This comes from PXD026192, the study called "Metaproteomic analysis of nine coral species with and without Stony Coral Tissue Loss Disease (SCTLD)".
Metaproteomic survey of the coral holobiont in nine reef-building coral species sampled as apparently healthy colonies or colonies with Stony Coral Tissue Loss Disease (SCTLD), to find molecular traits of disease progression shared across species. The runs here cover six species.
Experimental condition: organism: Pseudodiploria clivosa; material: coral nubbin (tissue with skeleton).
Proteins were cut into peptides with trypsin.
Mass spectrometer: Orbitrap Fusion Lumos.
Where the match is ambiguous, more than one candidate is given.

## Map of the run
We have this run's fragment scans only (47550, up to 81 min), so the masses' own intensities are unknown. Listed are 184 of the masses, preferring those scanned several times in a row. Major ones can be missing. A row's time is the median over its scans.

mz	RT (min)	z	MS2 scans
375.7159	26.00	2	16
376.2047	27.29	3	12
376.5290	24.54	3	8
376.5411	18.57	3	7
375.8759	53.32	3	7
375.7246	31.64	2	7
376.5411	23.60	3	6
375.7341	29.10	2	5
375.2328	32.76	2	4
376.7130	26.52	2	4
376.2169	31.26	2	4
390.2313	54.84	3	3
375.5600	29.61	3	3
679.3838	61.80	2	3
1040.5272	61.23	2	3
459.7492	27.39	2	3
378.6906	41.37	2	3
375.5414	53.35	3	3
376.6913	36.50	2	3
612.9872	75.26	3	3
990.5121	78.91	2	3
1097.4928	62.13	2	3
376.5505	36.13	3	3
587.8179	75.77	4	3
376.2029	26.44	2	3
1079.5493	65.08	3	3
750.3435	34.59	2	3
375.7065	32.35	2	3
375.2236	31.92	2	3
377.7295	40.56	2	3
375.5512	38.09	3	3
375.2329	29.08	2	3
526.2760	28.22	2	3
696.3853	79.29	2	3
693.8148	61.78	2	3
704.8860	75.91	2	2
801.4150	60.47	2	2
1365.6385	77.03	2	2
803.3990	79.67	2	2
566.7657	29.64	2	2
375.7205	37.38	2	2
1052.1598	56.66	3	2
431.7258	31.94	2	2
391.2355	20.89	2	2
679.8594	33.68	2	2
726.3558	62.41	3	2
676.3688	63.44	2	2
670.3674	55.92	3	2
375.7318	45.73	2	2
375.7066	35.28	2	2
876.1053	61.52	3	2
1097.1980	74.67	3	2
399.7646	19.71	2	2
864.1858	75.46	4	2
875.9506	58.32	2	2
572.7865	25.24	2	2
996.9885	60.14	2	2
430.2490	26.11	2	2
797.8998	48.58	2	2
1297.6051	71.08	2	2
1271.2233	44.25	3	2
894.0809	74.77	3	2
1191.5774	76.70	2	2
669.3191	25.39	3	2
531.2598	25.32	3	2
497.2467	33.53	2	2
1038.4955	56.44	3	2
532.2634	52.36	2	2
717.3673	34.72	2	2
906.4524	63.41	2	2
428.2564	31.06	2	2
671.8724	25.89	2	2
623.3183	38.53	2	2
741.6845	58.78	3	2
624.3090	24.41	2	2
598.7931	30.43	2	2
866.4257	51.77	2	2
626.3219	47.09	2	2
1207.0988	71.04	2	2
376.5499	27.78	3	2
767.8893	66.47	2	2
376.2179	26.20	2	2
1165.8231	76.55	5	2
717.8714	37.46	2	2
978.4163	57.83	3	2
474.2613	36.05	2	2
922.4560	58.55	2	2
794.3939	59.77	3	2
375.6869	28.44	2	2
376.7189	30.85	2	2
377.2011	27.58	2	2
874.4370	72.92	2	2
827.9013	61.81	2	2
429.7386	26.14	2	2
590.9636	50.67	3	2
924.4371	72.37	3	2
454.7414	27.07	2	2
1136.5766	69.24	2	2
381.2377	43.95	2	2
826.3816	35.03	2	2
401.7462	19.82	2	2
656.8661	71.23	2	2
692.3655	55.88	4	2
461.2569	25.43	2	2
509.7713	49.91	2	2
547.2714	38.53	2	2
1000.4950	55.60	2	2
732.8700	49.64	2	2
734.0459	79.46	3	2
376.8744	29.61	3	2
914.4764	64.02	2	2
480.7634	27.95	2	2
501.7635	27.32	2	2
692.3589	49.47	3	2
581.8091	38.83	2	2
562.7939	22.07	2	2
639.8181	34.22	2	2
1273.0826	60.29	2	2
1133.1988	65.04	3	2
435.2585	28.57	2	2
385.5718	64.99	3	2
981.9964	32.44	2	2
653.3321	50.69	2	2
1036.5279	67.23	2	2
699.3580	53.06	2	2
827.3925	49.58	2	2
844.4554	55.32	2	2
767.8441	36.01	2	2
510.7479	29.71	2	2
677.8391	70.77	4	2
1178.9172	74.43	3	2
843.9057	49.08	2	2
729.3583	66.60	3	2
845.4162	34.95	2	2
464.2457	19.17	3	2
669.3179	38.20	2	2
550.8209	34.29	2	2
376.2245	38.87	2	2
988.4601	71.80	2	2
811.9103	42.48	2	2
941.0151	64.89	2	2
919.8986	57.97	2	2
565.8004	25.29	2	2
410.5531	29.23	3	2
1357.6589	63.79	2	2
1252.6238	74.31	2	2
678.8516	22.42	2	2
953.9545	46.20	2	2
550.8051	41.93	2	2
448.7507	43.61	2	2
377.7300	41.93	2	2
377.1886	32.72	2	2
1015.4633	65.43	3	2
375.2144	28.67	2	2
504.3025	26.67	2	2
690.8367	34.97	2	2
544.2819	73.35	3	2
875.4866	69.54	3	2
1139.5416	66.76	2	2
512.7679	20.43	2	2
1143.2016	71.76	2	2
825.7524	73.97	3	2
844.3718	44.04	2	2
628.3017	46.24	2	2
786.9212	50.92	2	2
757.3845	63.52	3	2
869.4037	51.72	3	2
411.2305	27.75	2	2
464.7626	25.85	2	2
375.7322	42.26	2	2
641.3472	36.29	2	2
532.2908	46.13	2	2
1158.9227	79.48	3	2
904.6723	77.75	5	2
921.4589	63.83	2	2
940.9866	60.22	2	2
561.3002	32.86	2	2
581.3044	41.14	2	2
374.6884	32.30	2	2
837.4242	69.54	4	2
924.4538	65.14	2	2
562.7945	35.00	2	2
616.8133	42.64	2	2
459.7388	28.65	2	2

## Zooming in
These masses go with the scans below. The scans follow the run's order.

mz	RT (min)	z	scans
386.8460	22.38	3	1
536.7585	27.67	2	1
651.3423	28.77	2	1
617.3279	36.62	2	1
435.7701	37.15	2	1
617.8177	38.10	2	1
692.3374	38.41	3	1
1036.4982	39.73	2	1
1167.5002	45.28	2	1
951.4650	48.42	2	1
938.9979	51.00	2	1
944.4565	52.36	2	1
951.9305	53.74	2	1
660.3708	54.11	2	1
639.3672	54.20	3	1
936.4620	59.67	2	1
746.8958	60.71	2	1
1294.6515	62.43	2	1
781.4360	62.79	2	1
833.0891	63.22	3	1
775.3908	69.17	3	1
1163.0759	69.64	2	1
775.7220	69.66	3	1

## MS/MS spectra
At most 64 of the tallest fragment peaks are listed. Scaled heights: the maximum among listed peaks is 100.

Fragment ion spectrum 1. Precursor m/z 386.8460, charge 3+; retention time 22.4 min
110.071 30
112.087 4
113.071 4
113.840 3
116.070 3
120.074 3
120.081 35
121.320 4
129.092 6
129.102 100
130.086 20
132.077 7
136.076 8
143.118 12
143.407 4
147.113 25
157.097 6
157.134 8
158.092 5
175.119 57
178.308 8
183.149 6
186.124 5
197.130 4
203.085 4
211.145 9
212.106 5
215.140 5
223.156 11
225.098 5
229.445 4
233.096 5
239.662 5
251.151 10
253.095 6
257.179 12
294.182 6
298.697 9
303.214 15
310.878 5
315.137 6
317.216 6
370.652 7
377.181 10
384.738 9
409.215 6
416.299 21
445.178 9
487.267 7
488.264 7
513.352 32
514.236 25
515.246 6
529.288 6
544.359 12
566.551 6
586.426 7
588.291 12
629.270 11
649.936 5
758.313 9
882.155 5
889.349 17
Peaks accounted for:
| m/z | ion |
|---|---|
| 175.119 | y_1 |
| 377.181 | y_3 |
| 514.236 | y_4 |
| 629.270 | y_5 |
| 315.137 | y_5++ |
| 758.313 | y_6 |
| 889.349 | y_7 |
| 445.178 | y_7++ |
| 158.092 | y_1-NH3 |
| 370.652 | y_6-H2O++ |
| 143.118 | a_2 |
| 110.071 | imm H |
| 112.087 | imm R-NH3 |
Candidate peptides:
1) LGVMEDHSN(+0.98)R (0.98)

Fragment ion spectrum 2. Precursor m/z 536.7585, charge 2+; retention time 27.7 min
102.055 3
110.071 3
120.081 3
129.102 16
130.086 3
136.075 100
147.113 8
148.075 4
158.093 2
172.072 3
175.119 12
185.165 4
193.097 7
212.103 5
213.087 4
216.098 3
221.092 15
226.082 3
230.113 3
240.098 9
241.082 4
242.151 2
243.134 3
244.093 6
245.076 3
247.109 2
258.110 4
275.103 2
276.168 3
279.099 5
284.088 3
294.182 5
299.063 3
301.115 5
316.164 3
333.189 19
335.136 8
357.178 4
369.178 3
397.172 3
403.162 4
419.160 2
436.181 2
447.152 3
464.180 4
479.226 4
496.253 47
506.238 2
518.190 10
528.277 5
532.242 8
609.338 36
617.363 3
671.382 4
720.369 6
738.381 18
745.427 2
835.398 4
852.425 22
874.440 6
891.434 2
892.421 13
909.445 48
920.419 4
Peaks accounted for:
| m/z | ion |
|---|---|
| 175.119 | y_1 |
| 276.168 | y_2 |
| 333.189 | y_3 |
| 496.253 | y_4 |
| 609.338 | y_5 |
| 738.381 | y_6 |
| 852.425 | y_7 |
| 909.445 | y_8 |
| 221.092 | b_2 |
| 335.136 | b_3 |
| 464.180 | b_4 |
| 158.093 | y_1-NH3 |
| 316.164 | y_3-NH3 |
| 479.226 | y_4-NH3 |
| 720.369 | y_6-H2O |
| 835.398 | y_7-NH3 |
| 891.434 | y_8-H2O |
| 892.421 | y_8-NH3 |
| 447.152 | b_4-NH3 |
| 193.097 | a_2 |
| 436.181 | a_4 |
| 172.072 | int(GN) |
| 216.098 | int(NE-CO) |
| 226.082 | int(NE-H2O) |
| 243.134 | int(EL) |
| 244.093 | int(NE) |
| 301.115 | int(GNE) |
| 357.178 | int(NEL) |
| 102.055 | imm E |
| 136.075 | imm Y |
Candidate peptides:
1) YGNELYGTR (0.99)

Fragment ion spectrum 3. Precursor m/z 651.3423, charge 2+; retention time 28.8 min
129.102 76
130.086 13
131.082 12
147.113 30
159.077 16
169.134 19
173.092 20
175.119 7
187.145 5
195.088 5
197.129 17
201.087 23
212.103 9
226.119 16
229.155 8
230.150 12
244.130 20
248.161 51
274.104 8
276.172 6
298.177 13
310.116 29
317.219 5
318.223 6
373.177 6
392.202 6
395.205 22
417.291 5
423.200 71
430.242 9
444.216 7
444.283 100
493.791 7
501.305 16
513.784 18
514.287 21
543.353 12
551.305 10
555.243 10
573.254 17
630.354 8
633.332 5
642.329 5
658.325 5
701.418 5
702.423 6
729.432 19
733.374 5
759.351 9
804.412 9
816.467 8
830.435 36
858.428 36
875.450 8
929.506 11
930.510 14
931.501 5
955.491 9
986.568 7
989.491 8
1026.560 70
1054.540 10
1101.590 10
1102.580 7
Peaks accounted for: nothing assigned
Candidate peptides: unassigned

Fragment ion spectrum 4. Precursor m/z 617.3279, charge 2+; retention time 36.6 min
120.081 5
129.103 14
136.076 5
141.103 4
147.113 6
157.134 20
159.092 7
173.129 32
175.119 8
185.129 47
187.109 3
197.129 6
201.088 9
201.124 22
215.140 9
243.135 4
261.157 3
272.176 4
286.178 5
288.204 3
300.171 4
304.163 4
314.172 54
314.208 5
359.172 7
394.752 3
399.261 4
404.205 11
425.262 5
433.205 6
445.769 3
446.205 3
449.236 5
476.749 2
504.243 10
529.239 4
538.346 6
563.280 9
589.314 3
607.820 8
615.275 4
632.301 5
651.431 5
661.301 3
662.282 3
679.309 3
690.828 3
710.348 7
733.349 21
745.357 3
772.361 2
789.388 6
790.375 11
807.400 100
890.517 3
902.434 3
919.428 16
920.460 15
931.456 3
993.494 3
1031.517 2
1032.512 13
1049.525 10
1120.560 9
Peaks accounted for:
| m/z | ion |
|---|---|
| 147.113 | y_1 |
| 261.157 | y_2 |
| 449.236 | y_4 |
| 563.280 | y_5 |
| 710.348 | y_6 |
| 807.400 | y_7 |
| 404.205 | y_7++ |
| 1049.525 | y_9 |
| 1120.560 | y_10 |
| 185.129 | b_2 |
| 314.172 | b_3 |
| 129.103 | y_1-H2O |
| 789.388 | y_7-H2O |
| 790.375 | y_7-NH3 |
| 1031.517 | y_9-H2O |
| 157.134 | a_2 |
| 286.178 | a_3 |
| 201.088 | int(AE) |
| 215.140 | int(EI-CO) |
| 243.135 | int(EI) |
| 359.172 | int(PFN) |
| 446.205 | int(PFNS) |
| 661.301 | int(PFNSTN) |
| 120.081 | imm F |
Candidate peptides:
1) LAEIPFNSTNK (0.50)
2) IAEIPFNSTNK (0.50)

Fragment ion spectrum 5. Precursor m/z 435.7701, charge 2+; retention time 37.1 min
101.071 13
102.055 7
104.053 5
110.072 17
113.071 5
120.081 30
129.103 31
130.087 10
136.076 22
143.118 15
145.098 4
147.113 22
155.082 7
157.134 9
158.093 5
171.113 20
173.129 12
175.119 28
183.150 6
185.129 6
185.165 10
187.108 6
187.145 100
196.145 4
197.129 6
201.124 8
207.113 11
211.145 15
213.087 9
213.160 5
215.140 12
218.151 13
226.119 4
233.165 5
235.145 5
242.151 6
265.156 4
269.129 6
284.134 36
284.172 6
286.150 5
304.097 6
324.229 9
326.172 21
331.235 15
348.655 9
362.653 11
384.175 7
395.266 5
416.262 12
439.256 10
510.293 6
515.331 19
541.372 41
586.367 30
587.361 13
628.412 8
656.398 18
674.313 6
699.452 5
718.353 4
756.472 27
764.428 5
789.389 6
Peaks accounted for:
| m/z | ion |
|---|---|
| 147.113 | y_1 |
| 218.151 | y_2 |
| 331.235 | y_3 |
| 541.372 | y_5 |
| 656.398 | y_6 |
| 215.140 | b_2 |
| 129.103 | y_1-H2O |
| 130.087 | y_1-NH3 |
| 201.124 | y_2-NH3 |
| 197.129 | b_2-H2O |
| 187.145 | a_2 |
| 324.229 | int(PLL) |
| 326.172 | int(LDP) |
| 395.266 | int(PLLA) |
| 439.256 | int(LDPL) |
Candidate peptides:
1) TLDPLLAK (0.98)

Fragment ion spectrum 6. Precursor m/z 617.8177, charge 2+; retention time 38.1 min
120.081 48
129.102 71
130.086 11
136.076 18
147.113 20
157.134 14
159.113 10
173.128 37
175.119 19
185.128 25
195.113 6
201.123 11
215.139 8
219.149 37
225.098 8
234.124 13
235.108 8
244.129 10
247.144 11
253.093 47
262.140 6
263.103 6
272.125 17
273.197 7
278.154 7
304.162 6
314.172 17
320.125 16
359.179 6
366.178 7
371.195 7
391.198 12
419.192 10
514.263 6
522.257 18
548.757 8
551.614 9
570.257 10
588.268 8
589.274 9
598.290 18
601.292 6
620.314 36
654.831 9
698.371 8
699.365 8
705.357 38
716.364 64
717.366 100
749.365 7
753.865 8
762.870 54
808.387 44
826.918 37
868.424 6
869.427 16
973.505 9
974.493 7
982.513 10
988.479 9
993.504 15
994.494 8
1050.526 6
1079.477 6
Peaks accounted for:
| m/z | ion |
|---|---|
| 147.113 | y_1 |
| 262.140 | y_2 |
| 808.387 | y_7 |
| 185.128 | b_2 |
| 314.172 | b_3 |
| 973.505 | b_9 |
| 129.102 | y_1-H2O |
| 130.086 | y_1-NH3 |
| 244.129 | y_2-H2O |
| 157.134 | a_2 |
| 120.081 | imm F |
Candidate peptides:
1) LAEIPFNSTN(+0.98)K (0.30)
2) IAEIPFNSTN(+0.98)K (0.30)
3) something unlisted (0.40)

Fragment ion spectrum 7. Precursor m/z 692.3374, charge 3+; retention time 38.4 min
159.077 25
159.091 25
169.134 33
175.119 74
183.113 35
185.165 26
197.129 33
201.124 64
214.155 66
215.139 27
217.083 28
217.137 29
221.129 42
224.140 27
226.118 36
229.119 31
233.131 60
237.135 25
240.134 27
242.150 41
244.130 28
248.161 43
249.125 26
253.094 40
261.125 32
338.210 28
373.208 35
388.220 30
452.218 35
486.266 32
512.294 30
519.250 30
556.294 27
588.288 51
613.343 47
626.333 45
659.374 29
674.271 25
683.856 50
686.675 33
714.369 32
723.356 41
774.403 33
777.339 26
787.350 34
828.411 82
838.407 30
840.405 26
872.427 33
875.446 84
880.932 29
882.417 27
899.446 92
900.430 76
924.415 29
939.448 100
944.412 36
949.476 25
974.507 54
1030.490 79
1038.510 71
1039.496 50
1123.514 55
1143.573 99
Peaks accounted for:
| m/z | ion |
|---|---|
| 248.161 | y_2 |
| 452.218 | y_4 |
| 838.407 | y_8 |
| 939.448 | y_9 |
| 1038.510 | y_10 |
| 588.288 | y_11++ |
| 880.932 | y_16++ |
| 674.271 | b_6 |
| 787.350 | b_7 |
| 900.430 | b_8 |
| 519.250 | b_9++ |
| 388.220 | y_4-CH4SO |
| 659.374 | y_7-CH4SO |
| 774.403 | y_8-CH4SO |
| 875.446 | y_9-CH4SO |
| 556.294 | y_11-CH4SO++ |
| 882.417 | b_8-H2O |
| 159.077 | a_2 |
Candidate peptides:
1) ADKEN(+0.98)N(+0.98)ILHVTDTGIGM(+15.99)TK (0.95)

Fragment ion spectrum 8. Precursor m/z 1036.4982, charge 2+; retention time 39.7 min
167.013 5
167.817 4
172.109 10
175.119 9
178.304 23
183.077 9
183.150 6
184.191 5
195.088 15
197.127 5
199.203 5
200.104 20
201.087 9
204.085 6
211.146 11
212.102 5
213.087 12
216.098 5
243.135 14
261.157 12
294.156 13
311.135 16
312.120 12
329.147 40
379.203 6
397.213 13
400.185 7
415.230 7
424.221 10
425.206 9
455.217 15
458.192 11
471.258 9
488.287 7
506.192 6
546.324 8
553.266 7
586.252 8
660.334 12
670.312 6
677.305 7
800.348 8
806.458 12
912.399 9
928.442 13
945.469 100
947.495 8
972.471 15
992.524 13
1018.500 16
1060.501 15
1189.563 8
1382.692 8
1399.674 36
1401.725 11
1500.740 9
Peaks accounted for:
| m/z | ion |
|---|---|
| 261.157 | y_2 |
| 488.287 | y_4 |
| 660.334 | y_6 |
| 945.469 | y_9 |
| 1060.501 | y_10 |
| 1399.674 | y_13 |
| 1500.740 | y_14 |
| 200.104 | b_2 |
| 329.147 | b_3 |
| 471.258 | y_4-NH3 |
| 928.442 | y_9-NH3 |
| 183.077 | b_2-NH3 |
| 311.135 | b_3-H2O |
| 312.120 | b_3-NH3 |
| 424.221 | b_4-H2O |
| 425.206 | b_4-NH3 |
| 553.266 | b_5-H2O |
| 172.109 | a_2 |
| 183.150 | int(PL-CO) |
| 201.087 | int(AE) |
| 211.146 | int(PL) |
| 213.087 | int(DP) |
| 243.135 | int(EI) |
| 400.185 | int(GDQV) |
| 455.217 | int(PLED) |
| 458.192 | int(PSTGD) |
| 586.252 | int(PSTGDQ) |
Candidate peptides:
1) QAEIETPLEDPSTGDQVNK selected as M+1 (0.99)

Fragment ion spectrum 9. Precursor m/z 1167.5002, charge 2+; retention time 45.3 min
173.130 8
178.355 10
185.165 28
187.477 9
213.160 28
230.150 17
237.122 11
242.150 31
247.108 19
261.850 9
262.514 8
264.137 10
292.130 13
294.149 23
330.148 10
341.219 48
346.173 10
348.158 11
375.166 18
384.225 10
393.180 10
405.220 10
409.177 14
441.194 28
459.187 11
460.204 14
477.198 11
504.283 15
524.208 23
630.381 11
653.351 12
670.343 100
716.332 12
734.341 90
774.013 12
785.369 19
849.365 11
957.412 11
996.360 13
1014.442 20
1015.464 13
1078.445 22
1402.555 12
Peaks accounted for:
| m/z | ion |
|---|---|
| 294.149 | y_2 |
| 409.177 | y_3 |
| 524.208 | y_4 |
| 734.341 | y_6 |
| 849.365 | y_7 |
| 1078.445 | y_10 |
| 213.160 | b_2 |
| 341.219 | b_3 |
| 504.283 | b_4 |
| 230.150 | y_2-CH4SO |
| 460.204 | y_4-CH4SO |
| 670.343 | y_6-CH4SO |
| 716.332 | y_6-H2O |
| 785.369 | y_7-CH4SO |
| 1014.442 | y_10-CH4SO |
| 185.165 | a_2 |
| 375.166 | int(QYT-H2O) |
| 393.180 | int(QYT) |
Candidate peptides:
1) VLQYTTYEEEGGDDPLN(+0.98)DM(+15.99)K (0.90)

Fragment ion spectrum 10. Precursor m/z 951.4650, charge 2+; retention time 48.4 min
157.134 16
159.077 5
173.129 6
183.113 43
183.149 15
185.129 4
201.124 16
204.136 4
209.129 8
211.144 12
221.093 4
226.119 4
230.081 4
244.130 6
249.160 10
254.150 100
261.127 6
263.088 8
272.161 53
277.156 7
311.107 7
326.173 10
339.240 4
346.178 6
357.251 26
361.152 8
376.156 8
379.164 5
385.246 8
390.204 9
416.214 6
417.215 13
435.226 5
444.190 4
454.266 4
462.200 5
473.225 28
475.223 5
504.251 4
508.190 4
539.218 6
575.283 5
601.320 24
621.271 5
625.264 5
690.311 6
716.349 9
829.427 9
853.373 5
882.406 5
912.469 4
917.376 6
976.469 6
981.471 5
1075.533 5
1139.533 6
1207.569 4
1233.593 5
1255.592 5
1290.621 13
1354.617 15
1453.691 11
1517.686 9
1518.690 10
Peaks accounted for:
| m/z | ion |
|---|---|
| 473.225 | y_4 |
| 601.320 | y_5 |
| 716.349 | y_6 |
| 829.427 | y_7 |
| 976.469 | y_8 |
| 1139.533 | y_9 |
| 1354.617 | y_12 |
| 1517.686 | y_13 |
| 201.124 | b_2 |
| 272.161 | b_3 |
| 385.246 | b_4 |
| 912.469 | y_8-CH4SO |
| 1075.533 | y_9-CH4SO |
| 1290.621 | y_12-CH4SO |
| 1453.691 | y_13-CH4SO |
| 183.113 | b_2-H2O |
| 254.150 | b_3-H2O |
| 173.129 | a_2 |
| 357.251 | a_4 |
| 157.134 | int(AI-CO) |
| 159.077 | int(SA) |
| 185.129 | int(AI) |
| 221.093 | int(YG) |
| 244.130 | int(DK) |
| 249.160 | int(IY-CO) |
| 261.127 | int(M(+15.99)L) |
| 277.156 | int(IY) |
| 311.107 | int(YM(+15.99)) |
| 326.173 | int(PVE) |
| 376.156 | int(M(+15.99)LD) |
| 379.164 | int(YGGT) |
| 435.226 | int(SAIY) |
| 454.266 | int(LDKP) |
| 504.251 | int(M(+15.99)LDK) |
| 539.218 | int(YM(+15.99)LD) |
| 1518.690 | y_13 iso1 |
Candidate peptides:
1) LSAIYGGTYM(+15.99)LDKPVEE (0.99)

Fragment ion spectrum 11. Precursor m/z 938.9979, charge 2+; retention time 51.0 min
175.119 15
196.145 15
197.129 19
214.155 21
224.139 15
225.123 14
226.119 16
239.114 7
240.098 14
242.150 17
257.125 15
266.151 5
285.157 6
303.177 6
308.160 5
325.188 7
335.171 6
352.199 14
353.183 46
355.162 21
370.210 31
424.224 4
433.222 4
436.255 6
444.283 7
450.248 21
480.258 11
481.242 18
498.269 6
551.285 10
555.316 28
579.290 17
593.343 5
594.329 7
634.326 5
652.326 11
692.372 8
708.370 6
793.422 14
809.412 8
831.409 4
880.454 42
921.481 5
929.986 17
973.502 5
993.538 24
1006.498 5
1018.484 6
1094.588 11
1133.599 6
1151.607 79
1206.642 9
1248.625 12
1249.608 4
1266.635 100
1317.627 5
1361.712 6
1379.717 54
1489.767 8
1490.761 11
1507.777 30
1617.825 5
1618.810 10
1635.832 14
Peaks accounted for:
| m/z | ion |
|---|---|
| 175.119 | y_1 |
| 303.177 | y_2 |
| 450.248 | y_3 |
| 579.290 | y_4 |
| 692.372 | y_5 |
| 793.422 | y_6 |
| 880.454 | y_7 |
| 993.538 | y_8 |
| 1094.588 | y_9 |
| 1151.607 | y_10 |
| 1266.635 | y_11 |
| 1379.717 | y_12 |
| 1507.777 | y_13 |
| 1635.832 | y_14 |
| 242.150 | b_2 |
| 370.210 | b_3 |
| 498.269 | b_4 |
| 433.222 | y_3-NH3 |
| 1133.599 | y_10-H2O |
| 1248.625 | y_11-H2O |
| 1249.608 | y_11-NH3 |
| 1361.712 | y_12-H2O |
| 1489.767 | y_13-H2O |
| 1490.761 | y_13-NH3 |
| 1617.825 | y_14-H2O |
| 1618.810 | y_14-NH3 |
| 809.412 | y_14-H2O++ |
| 224.139 | b_2-H2O |
| 225.123 | b_2-NH3 |
| 352.199 | b_3-H2O |
| 353.183 | b_3-NH3 |
| 480.258 | b_4-H2O |
| 481.242 | b_4-NH3 |
| 593.343 | b_5-H2O |
| 594.329 | b_5-NH3 |
| 708.370 | b_6-H2O |
| 214.155 | a_2 |
| 929.986 | parent-H2O++ |
| 257.125 | int(QQ) |
Candidate peptides:
1) QLQQIDGTLSTIEFQR (0.99)

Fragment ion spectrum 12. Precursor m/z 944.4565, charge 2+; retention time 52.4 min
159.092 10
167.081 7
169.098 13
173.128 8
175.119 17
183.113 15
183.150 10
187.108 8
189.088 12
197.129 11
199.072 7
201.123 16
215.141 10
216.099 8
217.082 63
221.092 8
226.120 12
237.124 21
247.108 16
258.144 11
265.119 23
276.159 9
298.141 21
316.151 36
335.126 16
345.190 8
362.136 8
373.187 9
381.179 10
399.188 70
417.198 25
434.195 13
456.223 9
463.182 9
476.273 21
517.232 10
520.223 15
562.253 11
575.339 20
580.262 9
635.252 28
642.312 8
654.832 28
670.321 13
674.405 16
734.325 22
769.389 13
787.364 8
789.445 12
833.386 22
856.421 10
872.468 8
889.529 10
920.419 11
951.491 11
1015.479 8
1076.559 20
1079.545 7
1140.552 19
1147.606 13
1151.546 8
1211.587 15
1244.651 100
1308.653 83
Peaks accounted for:
| m/z | ion |
|---|---|
| 276.159 | y_2 |
| 476.273 | y_4 |
| 575.339 | y_5 |
| 674.405 | y_6 |
| 789.445 | y_7 |
| 1140.552 | y_10 |
| 1211.587 | y_11 |
| 1308.653 | y_12 |
| 654.832 | y_12++ |
| 217.082 | b_2 |
| 316.151 | b_3 |
| 417.198 | b_4 |
| 580.262 | b_5 |
| 258.144 | y_2-H2O |
| 872.468 | y_8-CH4SO |
| 1076.559 | y_10-CH4SO |
| 1147.606 | y_11-CH4SO |
| 1244.651 | y_12-CH4SO |
| 199.072 | b_2-H2O |
| 298.141 | b_3-H2O |
| 399.188 | b_4-H2O |
| 562.253 | b_5-H2O |
| 787.364 | b_8-H2O |
| 189.088 | a_2 |
| 169.098 | int(PA) |
| 173.128 | int(VT-CO) |
| 183.113 | int(VT-H2O) |
| 187.108 | int(VS) |
| 201.123 | int(VT) |
| 226.120 | int(PAG) |
| 237.124 | int(TY-CO) |
| 247.108 | int(TY-H2O) |
| 265.119 | int(TY) |
| 362.136 | int(M(+15.99)DV) |
| 373.187 | int(PAGF) |
| 520.223 | int(PAGFM(+15.99)) |
| 635.252 | int(PAGFM(+15.99)D) |
Candidate peptides:
1) TDVTYPAGFM(+15.99)DVVSIEK (0.99)

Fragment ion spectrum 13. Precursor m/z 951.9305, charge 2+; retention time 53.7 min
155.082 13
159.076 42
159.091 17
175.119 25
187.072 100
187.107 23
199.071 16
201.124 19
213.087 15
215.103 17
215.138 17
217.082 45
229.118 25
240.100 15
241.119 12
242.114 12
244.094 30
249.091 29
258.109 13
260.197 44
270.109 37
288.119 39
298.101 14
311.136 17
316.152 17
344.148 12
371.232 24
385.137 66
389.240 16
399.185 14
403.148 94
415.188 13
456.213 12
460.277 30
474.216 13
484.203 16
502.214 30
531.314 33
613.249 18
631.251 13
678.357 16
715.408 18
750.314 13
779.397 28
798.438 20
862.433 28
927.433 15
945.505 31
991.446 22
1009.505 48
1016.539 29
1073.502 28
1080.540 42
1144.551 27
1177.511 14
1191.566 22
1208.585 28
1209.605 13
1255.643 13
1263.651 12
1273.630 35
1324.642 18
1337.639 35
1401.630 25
Peaks accounted for:
| m/z | ion |
|---|---|
| 260.197 | y_2 |
| 389.240 | y_3 |
| 460.277 | y_4 |
| 531.314 | y_5 |
| 678.357 | y_6 |
| 779.397 | y_7 |
| 1401.630 | y_12 |
| 187.072 | b_2 |
| 288.119 | b_3 |
| 403.148 | b_4 |
| 502.214 | b_5 |
| 371.232 | y_3-H2O |
| 1080.540 | y_10-CH4SO |
| 1337.639 | y_12-CH4SO |
| 270.109 | b_3-H2O |
| 385.137 | b_4-H2O |
| 484.203 | b_5-H2O |
| 613.249 | b_6-H2O |
| 159.076 | a_2 |
| 187.107 | int(N(+0.98)V-CO) |
| 199.071 | int(TN(+0.98)-H2O) |
| 201.124 | int(VE-CO) |
| 215.103 | int(N(+0.98)V) |
| 217.082 | int(TN(+0.98)) |
| 229.118 | int(VE) |
| 240.100 | int(EQ-H2O) |
| 249.091 | int(TM(+15.99)) |
| 258.109 | int(EQ) |
| 316.152 | int(TN(+0.98)V) |
| 344.148 | int(N(+0.98)VE) |
Candidate peptides:
1) N(+0.98)ATN(+0.98)VEQSFMTM(+15.99)AAEIK (0.95)

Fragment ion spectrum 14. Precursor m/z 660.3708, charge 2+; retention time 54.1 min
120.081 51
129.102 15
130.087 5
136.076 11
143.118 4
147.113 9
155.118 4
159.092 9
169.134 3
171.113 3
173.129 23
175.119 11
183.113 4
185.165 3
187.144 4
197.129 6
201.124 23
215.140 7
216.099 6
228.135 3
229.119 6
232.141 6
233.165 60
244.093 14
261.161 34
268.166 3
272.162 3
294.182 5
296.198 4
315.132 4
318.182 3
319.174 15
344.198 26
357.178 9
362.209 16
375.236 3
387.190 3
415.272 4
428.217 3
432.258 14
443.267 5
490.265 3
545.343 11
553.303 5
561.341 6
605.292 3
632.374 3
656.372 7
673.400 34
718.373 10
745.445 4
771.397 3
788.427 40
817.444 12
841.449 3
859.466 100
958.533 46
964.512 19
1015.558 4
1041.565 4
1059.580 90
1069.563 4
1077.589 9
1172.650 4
Peaks accounted for:
| m/z | ion |
|---|---|
| 175.119 | y_1 |
| 232.141 | y_2 |
| 319.174 | y_3 |
| 432.258 | y_4 |
| 545.343 | y_5 |
| 673.400 | y_6 |
| 788.427 | y_7 |
| 859.466 | y_8 |
| 958.533 | y_9 |
| 1059.580 | y_10 |
| 261.161 | b_2 |
| 362.209 | b_3 |
| 656.372 | y_6-NH3 |
| 771.397 | y_7-NH3 |
| 841.449 | y_8-H2O |
| 1041.565 | y_10-H2O |
| 344.198 | b_3-H2O |
| 443.267 | b_4-H2O |
| 233.165 | a_2 |
| 143.118 | int(VA-CO) |
| 171.113 | int(VA) |
| 173.129 | int(TV-CO) |
| 183.113 | int(TV-H2O) |
| 187.144 | int(LT-CO) |
| 197.129 | int(LT-H2O) |
| 201.124 | int(TV) |
| 215.140 | int(LT) |
| 216.099 | int(DQ-CO) |
| 244.093 | int(DQ) |
| 272.162 | int(TVA) |
| 315.132 | int(ADQ) |
| 357.178 | int(DQL) |
| 387.190 | int(TVAD) |
| 428.217 | int(ADQL) |
| 120.081 | imm F |
Candidate peptides:
1) FLTVADQLLSGR (0.99)

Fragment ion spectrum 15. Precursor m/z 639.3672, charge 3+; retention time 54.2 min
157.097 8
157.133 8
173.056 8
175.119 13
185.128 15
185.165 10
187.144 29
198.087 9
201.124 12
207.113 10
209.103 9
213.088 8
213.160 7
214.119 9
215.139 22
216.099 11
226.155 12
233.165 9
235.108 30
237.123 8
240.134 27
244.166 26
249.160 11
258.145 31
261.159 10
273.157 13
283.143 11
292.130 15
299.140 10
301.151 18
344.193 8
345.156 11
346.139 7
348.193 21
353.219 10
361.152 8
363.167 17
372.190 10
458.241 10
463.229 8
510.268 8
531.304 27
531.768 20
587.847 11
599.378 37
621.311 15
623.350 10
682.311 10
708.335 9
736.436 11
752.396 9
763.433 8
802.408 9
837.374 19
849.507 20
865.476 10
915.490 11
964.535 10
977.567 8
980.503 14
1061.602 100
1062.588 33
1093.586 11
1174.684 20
Peaks accounted for:
| m/z | ion |
|---|---|
| 187.144 | y_3++ |
| 599.378 | y_5 |
| 736.436 | y_6 |
| 1061.602 | y_9 |
| 531.304 | y_9++ |
| 1174.684 | y_10 |
| 587.847 | y_10++ |
| 157.097 | b_2 |
| 258.145 | b_3 |
| 240.134 | b_3-H2O |
| 353.219 | b_4-H2O |
| 198.087 | int(ASG-H2O) |
| 214.119 | int(GGV) |
| 216.099 | int(ASG) |
| 301.151 | int(SGGV) |
| 463.229 | int(PN(+0.98)IH) |
Candidate peptides:
1) GVTIASGGVLPN(+0.98)IHPELLK (0.98)

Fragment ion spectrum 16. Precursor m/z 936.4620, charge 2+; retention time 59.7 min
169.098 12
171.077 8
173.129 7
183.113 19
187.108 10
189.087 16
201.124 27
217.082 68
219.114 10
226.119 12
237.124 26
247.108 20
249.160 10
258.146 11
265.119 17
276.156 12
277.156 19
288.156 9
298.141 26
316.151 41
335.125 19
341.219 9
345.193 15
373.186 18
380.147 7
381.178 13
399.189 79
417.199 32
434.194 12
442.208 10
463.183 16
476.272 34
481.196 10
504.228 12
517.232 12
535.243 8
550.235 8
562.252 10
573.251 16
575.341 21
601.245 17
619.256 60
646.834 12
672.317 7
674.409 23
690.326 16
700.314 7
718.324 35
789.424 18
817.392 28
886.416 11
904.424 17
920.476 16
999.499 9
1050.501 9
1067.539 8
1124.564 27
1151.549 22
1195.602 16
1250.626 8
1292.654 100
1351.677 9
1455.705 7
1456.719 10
Relative to scan 12, the neutral mass is about 15.99 Da lighter. Shared peaks include that scan's b_2, b_3, b_4, y_2, y_4, y_5 and y_6. Moved by the same mass, divided by the ion's charge: scan 12's y_10 to 1124.564, y_11 to 1195.602, y_12 to 1292.654, y_12++ to 646.834.
Peaks accounted for:
| m/z | ion |
|---|---|
| 276.156 | y_2 |
| 476.272 | y_4 |
| 575.341 | y_5 |
| 674.409 | y_6 |
| 920.476 | y_8 |
| 1067.539 | y_9 |
| 1124.564 | y_10 |
| 1195.602 | y_11 |
| 1292.654 | y_12 |
| 646.834 | y_12++ |
| 1455.705 | y_13 |
| 217.082 | b_2 |
| 316.151 | b_3 |
| 417.199 | b_4 |
| 258.146 | y_2-H2O |
| 298.141 | b_3-H2O |
| 399.189 | b_4-H2O |
| 562.252 | b_5-H2O |
| 189.087 | a_2 |
| 288.156 | a_3 |
| 169.098 | int(PA) |
| 173.129 | int(VT-CO) |
| 183.113 | int(VT-H2O) |
| 187.108 | int(VS) |
| 201.124 | int(VT) |
| 226.119 | int(PAG) |
| 237.124 | int(TY-CO) |
| 247.108 | int(TY-H2O) |
| 265.119 | int(TY) |
| 373.186 | int(PAGF) |
| 504.228 | int(PAGFM) |
| 619.256 | int(PAGFMD) |
| 1456.719 | y_13 iso1 |
Candidate peptides:
1) TDVTYPAGFMDVVSIEK (0.99)

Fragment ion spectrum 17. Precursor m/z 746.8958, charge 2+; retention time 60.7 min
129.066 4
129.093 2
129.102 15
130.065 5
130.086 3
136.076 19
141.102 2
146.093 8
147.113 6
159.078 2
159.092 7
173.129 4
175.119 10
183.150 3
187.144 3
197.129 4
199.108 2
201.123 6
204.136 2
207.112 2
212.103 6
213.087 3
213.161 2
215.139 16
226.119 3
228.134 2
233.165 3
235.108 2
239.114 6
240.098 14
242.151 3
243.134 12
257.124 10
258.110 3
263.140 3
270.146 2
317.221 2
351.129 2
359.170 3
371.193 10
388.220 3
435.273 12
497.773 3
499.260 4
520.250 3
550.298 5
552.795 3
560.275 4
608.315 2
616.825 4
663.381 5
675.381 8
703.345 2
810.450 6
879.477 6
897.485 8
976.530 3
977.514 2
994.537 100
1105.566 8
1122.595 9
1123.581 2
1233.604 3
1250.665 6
Peaks accounted for:
| m/z | ion |
|---|---|
| 175.119 | y_1 |
| 435.273 | y_3 |
| 550.298 | y_4 |
| 663.381 | y_5 |
| 810.450 | y_6 |
| 897.485 | y_7 |
| 994.537 | y_8 |
| 497.773 | y_8++ |
| 1122.595 | y_9 |
| 1250.665 | y_10 |
| 243.134 | b_2 |
| 371.193 | b_3 |
| 879.477 | y_7-H2O |
| 976.530 | y_8-H2O |
| 977.514 | y_8-NH3 |
| 1105.566 | y_9-NH3 |
| 552.795 | y_9-H2O++ |
| 616.825 | y_10-H2O++ |
| 215.139 | a_2 |
| 207.112 | int(SF-CO) |
| 226.119 | int(QP) |
| 235.108 | int(SF) |
| 257.124 | int(QQ) |
| 560.275 | int(PSFLD) |
Candidate peptides:
1) VE(+14.02)QQPSFLDFIR (0.90)

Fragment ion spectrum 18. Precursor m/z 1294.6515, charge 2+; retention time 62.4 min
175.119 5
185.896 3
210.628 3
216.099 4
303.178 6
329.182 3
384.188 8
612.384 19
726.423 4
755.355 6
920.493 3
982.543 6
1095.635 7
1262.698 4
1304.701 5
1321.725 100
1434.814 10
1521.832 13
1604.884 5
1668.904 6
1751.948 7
Peaks accounted for:
| m/z | ion |
|---|---|
| 175.119 | y_1 |
| 303.178 | y_2 |
| 612.384 | y_5 |
| 726.423 | y_6 |
| 982.543 | y_8 |
| 1095.635 | y_9 |
| 1321.725 | y_11 |
| 1434.814 | y_12 |
| 1521.832 | y_13 |
| 1668.904 | y_14 |
| 216.099 | b_3 |
| 329.182 | b_4 |
| 1304.701 | y_11-NH3 |
| 1604.884 | y_14-CH4SO |
| 1751.948 | y_15-CH4SO |
| 755.355 | b_8-H2O |
Candidate peptides:
1) SGALSVEEFM(+15.99)SLPELQQNPLVQR (0.90)

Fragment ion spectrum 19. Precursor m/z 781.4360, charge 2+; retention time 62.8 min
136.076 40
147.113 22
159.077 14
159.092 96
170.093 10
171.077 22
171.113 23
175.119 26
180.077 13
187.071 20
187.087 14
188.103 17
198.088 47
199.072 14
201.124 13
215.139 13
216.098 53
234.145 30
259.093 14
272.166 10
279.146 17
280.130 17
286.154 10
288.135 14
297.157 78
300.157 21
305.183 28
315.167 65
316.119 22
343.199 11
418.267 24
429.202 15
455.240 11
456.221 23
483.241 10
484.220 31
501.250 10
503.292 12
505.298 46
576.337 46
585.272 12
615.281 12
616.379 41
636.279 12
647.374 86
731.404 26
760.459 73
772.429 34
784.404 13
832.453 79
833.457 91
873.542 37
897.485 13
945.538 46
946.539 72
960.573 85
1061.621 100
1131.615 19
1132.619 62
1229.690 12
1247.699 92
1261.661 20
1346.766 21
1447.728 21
Peaks accounted for:
| m/z | ion |
|---|---|
| 147.113 | y_1 |
| 234.145 | y_2 |
| 305.183 | y_3 |
| 418.267 | y_4 |
| 505.298 | y_5 |
| 576.337 | y_6 |
| 647.374 | y_7 |
| 760.459 | y_8 |
| 873.542 | y_9 |
| 960.573 | y_10 |
| 1061.621 | y_11 |
| 1247.699 | y_12 |
| 1346.766 | y_13 |
| 216.098 | b_2 |
| 315.167 | b_3 |
| 501.250 | b_4 |
| 1229.690 | y_12-H2O |
| 198.088 | b_2-H2O |
| 199.072 | b_2-NH3 |
| 297.157 | b_3-H2O |
| 483.241 | b_4-H2O |
| 484.220 | b_4-NH3 |
| 585.272 | b_5-NH3 |
| 784.404 | b_7-H2O |
| 897.485 | b_8-H2O |
| 188.103 | a_2 |
| 772.429 | parent-H2O++ |
| 159.077 | int(AS) |
| 201.124 | int(SL) |
| 286.154 | int(VW) |
| 288.135 | int(WT) |
| 343.199 | int(IAAS) |
| 159.092 | imm W |
Candidate peptides:
1) QSVWTSLIAASIASK (0.99)

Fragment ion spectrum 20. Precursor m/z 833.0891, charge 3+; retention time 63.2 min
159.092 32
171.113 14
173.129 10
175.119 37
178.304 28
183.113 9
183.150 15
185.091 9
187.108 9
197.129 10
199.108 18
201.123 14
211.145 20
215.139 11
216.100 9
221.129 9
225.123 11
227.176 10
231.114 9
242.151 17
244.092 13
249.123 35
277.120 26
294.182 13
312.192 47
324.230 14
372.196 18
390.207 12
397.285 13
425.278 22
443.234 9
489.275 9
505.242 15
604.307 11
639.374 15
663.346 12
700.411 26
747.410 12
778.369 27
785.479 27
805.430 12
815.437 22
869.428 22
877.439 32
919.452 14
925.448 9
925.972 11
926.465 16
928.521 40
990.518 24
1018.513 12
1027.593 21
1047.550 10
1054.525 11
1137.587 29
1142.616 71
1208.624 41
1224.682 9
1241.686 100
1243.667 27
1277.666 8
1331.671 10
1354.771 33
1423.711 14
Peaks accounted for:
| m/z | ion |
|---|---|
| 175.119 | y_1 |
| 505.242 | y_4 |
| 604.307 | y_5 |
| 919.452 | y_8 |
| 1047.550 | y_9 |
| 1243.667 | y_11 |
| 1018.513 | y_17++ |
| 277.120 | b_2 |
| 390.207 | b_3 |
| 372.196 | b_3-H2O |
| 443.234 | b_4-H2O |
| 249.123 | a_2 |
| 159.092 | imm W |
Candidate peptides:
1) EFLAWLYNESPVKDTVVTNDR selected as M+1 (0.45)
2) EFLAWLYN(+0.98)ESPVKDTVVTNDR (0.45)

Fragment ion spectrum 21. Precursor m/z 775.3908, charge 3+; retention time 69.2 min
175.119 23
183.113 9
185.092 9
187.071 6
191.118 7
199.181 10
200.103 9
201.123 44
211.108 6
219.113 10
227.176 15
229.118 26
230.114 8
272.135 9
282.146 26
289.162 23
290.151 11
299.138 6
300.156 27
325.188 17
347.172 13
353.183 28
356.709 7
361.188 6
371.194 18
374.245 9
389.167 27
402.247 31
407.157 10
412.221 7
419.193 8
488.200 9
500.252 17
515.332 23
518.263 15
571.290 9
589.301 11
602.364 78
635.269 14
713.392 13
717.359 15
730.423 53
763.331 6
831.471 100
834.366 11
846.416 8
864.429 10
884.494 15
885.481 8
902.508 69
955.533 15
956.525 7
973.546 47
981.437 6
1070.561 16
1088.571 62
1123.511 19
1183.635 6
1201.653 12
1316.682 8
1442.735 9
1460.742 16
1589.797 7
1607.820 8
Peaks accounted for:
| m/z | ion |
|---|---|
| 175.119 | y_1 |
| 289.162 | y_2 |
| 402.247 | y_3 |
| 515.332 | y_4 |
| 602.364 | y_5 |
| 730.423 | y_6 |
| 831.471 | y_7 |
| 902.508 | y_8 |
| 973.546 | y_9 |
| 1088.571 | y_10 |
| 1201.653 | y_11 |
| 1316.682 | y_12 |
| 1460.742 | y_14 |
| 1607.820 | y_15 |
| 229.118 | b_2 |
| 300.156 | b_3 |
| 371.194 | b_4 |
| 518.263 | b_5 |
| 589.301 | b_6 |
| 717.359 | b_7 |
| 864.429 | b_8 |
| 1123.511 | b_11 |
| 272.135 | y_2-NH3 |
| 713.392 | y_6-NH3 |
| 356.709 | y_6-H2O++ |
| 884.494 | y_8-H2O |
| 885.481 | y_8-NH3 |
| 955.533 | y_9-H2O |
| 956.525 | y_9-NH3 |
| 1070.561 | y_10-H2O |
| 1183.635 | y_11-H2O |
| 1442.735 | y_14-H2O |
| 1589.797 | y_15-H2O |
| 211.108 | b_2-H2O |
| 282.146 | b_3-H2O |
| 353.183 | b_4-H2O |
| 500.252 | b_5-H2O |
| 571.290 | b_6-H2O |
| 846.416 | b_8-H2O |
| 201.123 | a_2 |
| 187.071 | int(DA) |
| 191.118 | int(AF-CO) |
| 199.181 | int(LL-CO) |
| 200.103 | int(AQ) |
| 219.113 | int(AF) |
| 227.176 | int(LL) |
| 230.114 | int(TQ) |
| 290.151 | int(AAF) |
| 347.172 | int(FAQ) |
| 361.188 | int(AAFA) |
| 407.157 | int(FGSD) |
Candidate peptides:
1) EVAAFAQFGSDLDAATQSLLNR (0.99)

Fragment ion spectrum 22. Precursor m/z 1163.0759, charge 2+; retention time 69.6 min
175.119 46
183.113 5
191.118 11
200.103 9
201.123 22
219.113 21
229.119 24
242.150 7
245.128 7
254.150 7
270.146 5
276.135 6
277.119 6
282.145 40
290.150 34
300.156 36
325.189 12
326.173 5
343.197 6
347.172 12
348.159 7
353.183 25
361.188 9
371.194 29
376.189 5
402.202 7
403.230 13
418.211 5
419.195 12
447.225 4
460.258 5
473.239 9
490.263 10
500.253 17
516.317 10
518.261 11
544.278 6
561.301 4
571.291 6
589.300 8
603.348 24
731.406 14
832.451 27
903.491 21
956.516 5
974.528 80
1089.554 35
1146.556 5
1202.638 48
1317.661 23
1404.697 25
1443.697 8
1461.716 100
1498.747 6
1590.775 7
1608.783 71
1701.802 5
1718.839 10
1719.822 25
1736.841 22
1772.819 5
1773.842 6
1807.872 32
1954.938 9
Relative to scan 21, the neutral mass is about 0.99 Da heavier. Recurring here: that scan's b_2, b_3, b_4, b_5, b_6 and y_1. Shifted by that mass: that scan's y_2 to 290.150, y_3 to 403.230, y_4 to 516.317, y_5 to 603.348, y_6 to 731.406.
Peaks accounted for:
| m/z | ion |
|---|---|
| 175.119 | y_1 |
| 290.150 | y_2 |
| 403.230 | y_3 |
| 516.317 | y_4 |
| 603.348 | y_5 |
| 731.406 | y_6 |
| 832.451 | y_7 |
| 903.491 | y_8 |
| 974.528 | y_9 |
| 1089.554 | y_10 |
| 1202.638 | y_11 |
| 1317.661 | y_12 |
| 1404.697 | y_13 |
| 1461.716 | y_14 |
| 1608.783 | y_15 |
| 1736.841 | y_16 |
| 1807.872 | y_17 |
| 1954.938 | y_18 |
| 229.119 | b_2 |
| 300.156 | b_3 |
| 371.194 | b_4 |
| 518.261 | b_5 |
| 589.300 | b_6 |
| 956.516 | y_9-H2O |
| 1443.697 | y_14-H2O |
| 1590.775 | y_15-H2O |
| 1718.839 | y_16-H2O |
| 1719.822 | y_16-NH3 |
| 282.145 | b_3-H2O |
| 353.183 | b_4-H2O |
| 500.253 | b_5-H2O |
| 571.291 | b_6-H2O |
| 201.123 | a_2 |
| 343.197 | a_4 |
| 490.263 | a_5 |
| 561.301 | a_6 |
| 191.118 | int(AF-CO) |
| 200.103 | int(AQ) |
| 219.113 | int(AF) |
| 242.150 | int(VAA) |
| 276.135 | int(QF) |
| 347.172 | int(FAQ) |
| 361.188 | int(AAFA) |
| 418.211 | int(AFAQ) |
Candidate peptides:
1) EVAAFAQFGSDLDAATQSLLN(+0.98)R (0.99)

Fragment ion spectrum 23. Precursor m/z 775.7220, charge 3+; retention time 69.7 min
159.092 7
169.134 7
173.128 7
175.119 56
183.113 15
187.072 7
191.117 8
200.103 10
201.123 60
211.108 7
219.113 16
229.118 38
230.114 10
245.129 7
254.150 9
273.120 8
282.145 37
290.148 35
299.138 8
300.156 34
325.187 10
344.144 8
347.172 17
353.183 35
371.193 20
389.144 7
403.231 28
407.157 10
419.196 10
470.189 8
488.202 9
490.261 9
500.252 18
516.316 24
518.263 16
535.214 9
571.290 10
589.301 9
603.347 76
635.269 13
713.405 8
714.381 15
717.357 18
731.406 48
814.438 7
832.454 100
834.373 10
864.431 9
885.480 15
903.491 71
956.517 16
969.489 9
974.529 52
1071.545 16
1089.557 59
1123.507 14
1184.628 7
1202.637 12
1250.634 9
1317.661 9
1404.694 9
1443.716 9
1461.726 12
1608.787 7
Same neutral mass as scan 22, in a different charge state and at about the same time. Recurring here: that scan's y_8, y_9, y_10, y_11, y_12, y_13, y_14 and y_15.
Peaks accounted for:
| m/z | ion |
|---|---|
| 175.119 | y_1 |
| 290.148 | y_2 |
| 403.231 | y_3 |
| 516.316 | y_4 |
| 603.347 | y_5 |
| 731.406 | y_6 |
| 832.454 | y_7 |
| 903.491 | y_8 |
| 974.529 | y_9 |
| 1089.557 | y_10 |
| 1202.637 | y_11 |
| 1317.661 | y_12 |
| 1404.694 | y_13 |
| 1461.726 | y_14 |
| 1608.787 | y_15 |
| 229.118 | b_2 |
| 300.156 | b_3 |
| 371.193 | b_4 |
| 518.263 | b_5 |
| 589.301 | b_6 |
| 717.357 | b_7 |
| 864.431 | b_8 |
| 1123.507 | b_11 |
| 273.120 | y_2-NH3 |
| 714.381 | y_6-NH3 |
| 814.438 | y_7-H2O |
| 885.480 | y_8-H2O |
| 956.517 | y_9-H2O |
| 1071.545 | y_10-H2O |
| 1184.628 | y_11-H2O |
| 1443.716 | y_14-H2O |
| 211.108 | b_2-H2O |
| 282.145 | b_3-H2O |
| 353.183 | b_4-H2O |
| 500.252 | b_5-H2O |
| 571.290 | b_6-H2O |
| 201.123 | a_2 |
| 187.072 | int(DA) |
| 191.117 | int(AF-CO) |
| 200.103 | int(AQ) |
| 219.113 | int(AF) |
| 230.114 | int(TQ) |
| 344.144 | int(DLD) |
| 347.172 | int(FAQ) |
| 407.157 | int(FGSD) |
Candidate peptides:
1) EVAAFAQFGSDLDAATQSLLN(+0.98)R (0.99)

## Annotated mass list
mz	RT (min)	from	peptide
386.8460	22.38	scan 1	LGVMEDHSN(+0.98)R
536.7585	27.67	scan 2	YGNELYGTR
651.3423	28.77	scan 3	unknown
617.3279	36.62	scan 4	LAEIPFNSTNK (I or L uncertain)
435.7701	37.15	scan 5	TLDPLLAK
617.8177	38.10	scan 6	LAEIPFNSTN(+0.98)K (only a guess)
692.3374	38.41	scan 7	ADKEN(+0.98)N(+0.98)ILHVTDTGIGM(+15.99)TK
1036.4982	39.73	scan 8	QAEIETPLEDPSTGDQVNK selected as M+1
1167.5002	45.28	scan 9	VLQYTTYEEEGGDDPLN(+0.98)DM(+15.99)K
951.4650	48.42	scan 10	LSAIYGGTYM(+15.99)LDKPVEE
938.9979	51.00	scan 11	QLQQIDGTLSTIEFQR
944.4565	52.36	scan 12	TDVTYPAGFM(+15.99)DVVSIEK
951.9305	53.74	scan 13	N(+0.98)ATN(+0.98)VEQSFMTM(+15.99)AAEIK
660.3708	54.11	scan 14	FLTVADQLLSGR
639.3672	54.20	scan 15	GVTIASGGVLPN(+0.98)IHPELLK
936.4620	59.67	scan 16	TDVTYPAGFMDVVSIEK
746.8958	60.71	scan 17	VE(+14.02)QQPSFLDFIR
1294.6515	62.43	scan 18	SGALSVEEFM(+15.99)SLPELQQNPLVQR
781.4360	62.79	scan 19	QSVWTSLIAASIASK
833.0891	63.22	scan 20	EFLAWLYNESPVKDTVVTNDR selected as M+1 (uncertain)
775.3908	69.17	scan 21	EVAAFAQFGSDLDAATQSLLNR
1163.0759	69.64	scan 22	EVAAFAQFGSDLDAATQSLLN(+0.98)R
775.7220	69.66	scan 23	EVAAFAQFGSDLDAATQSLLN(+0.98)R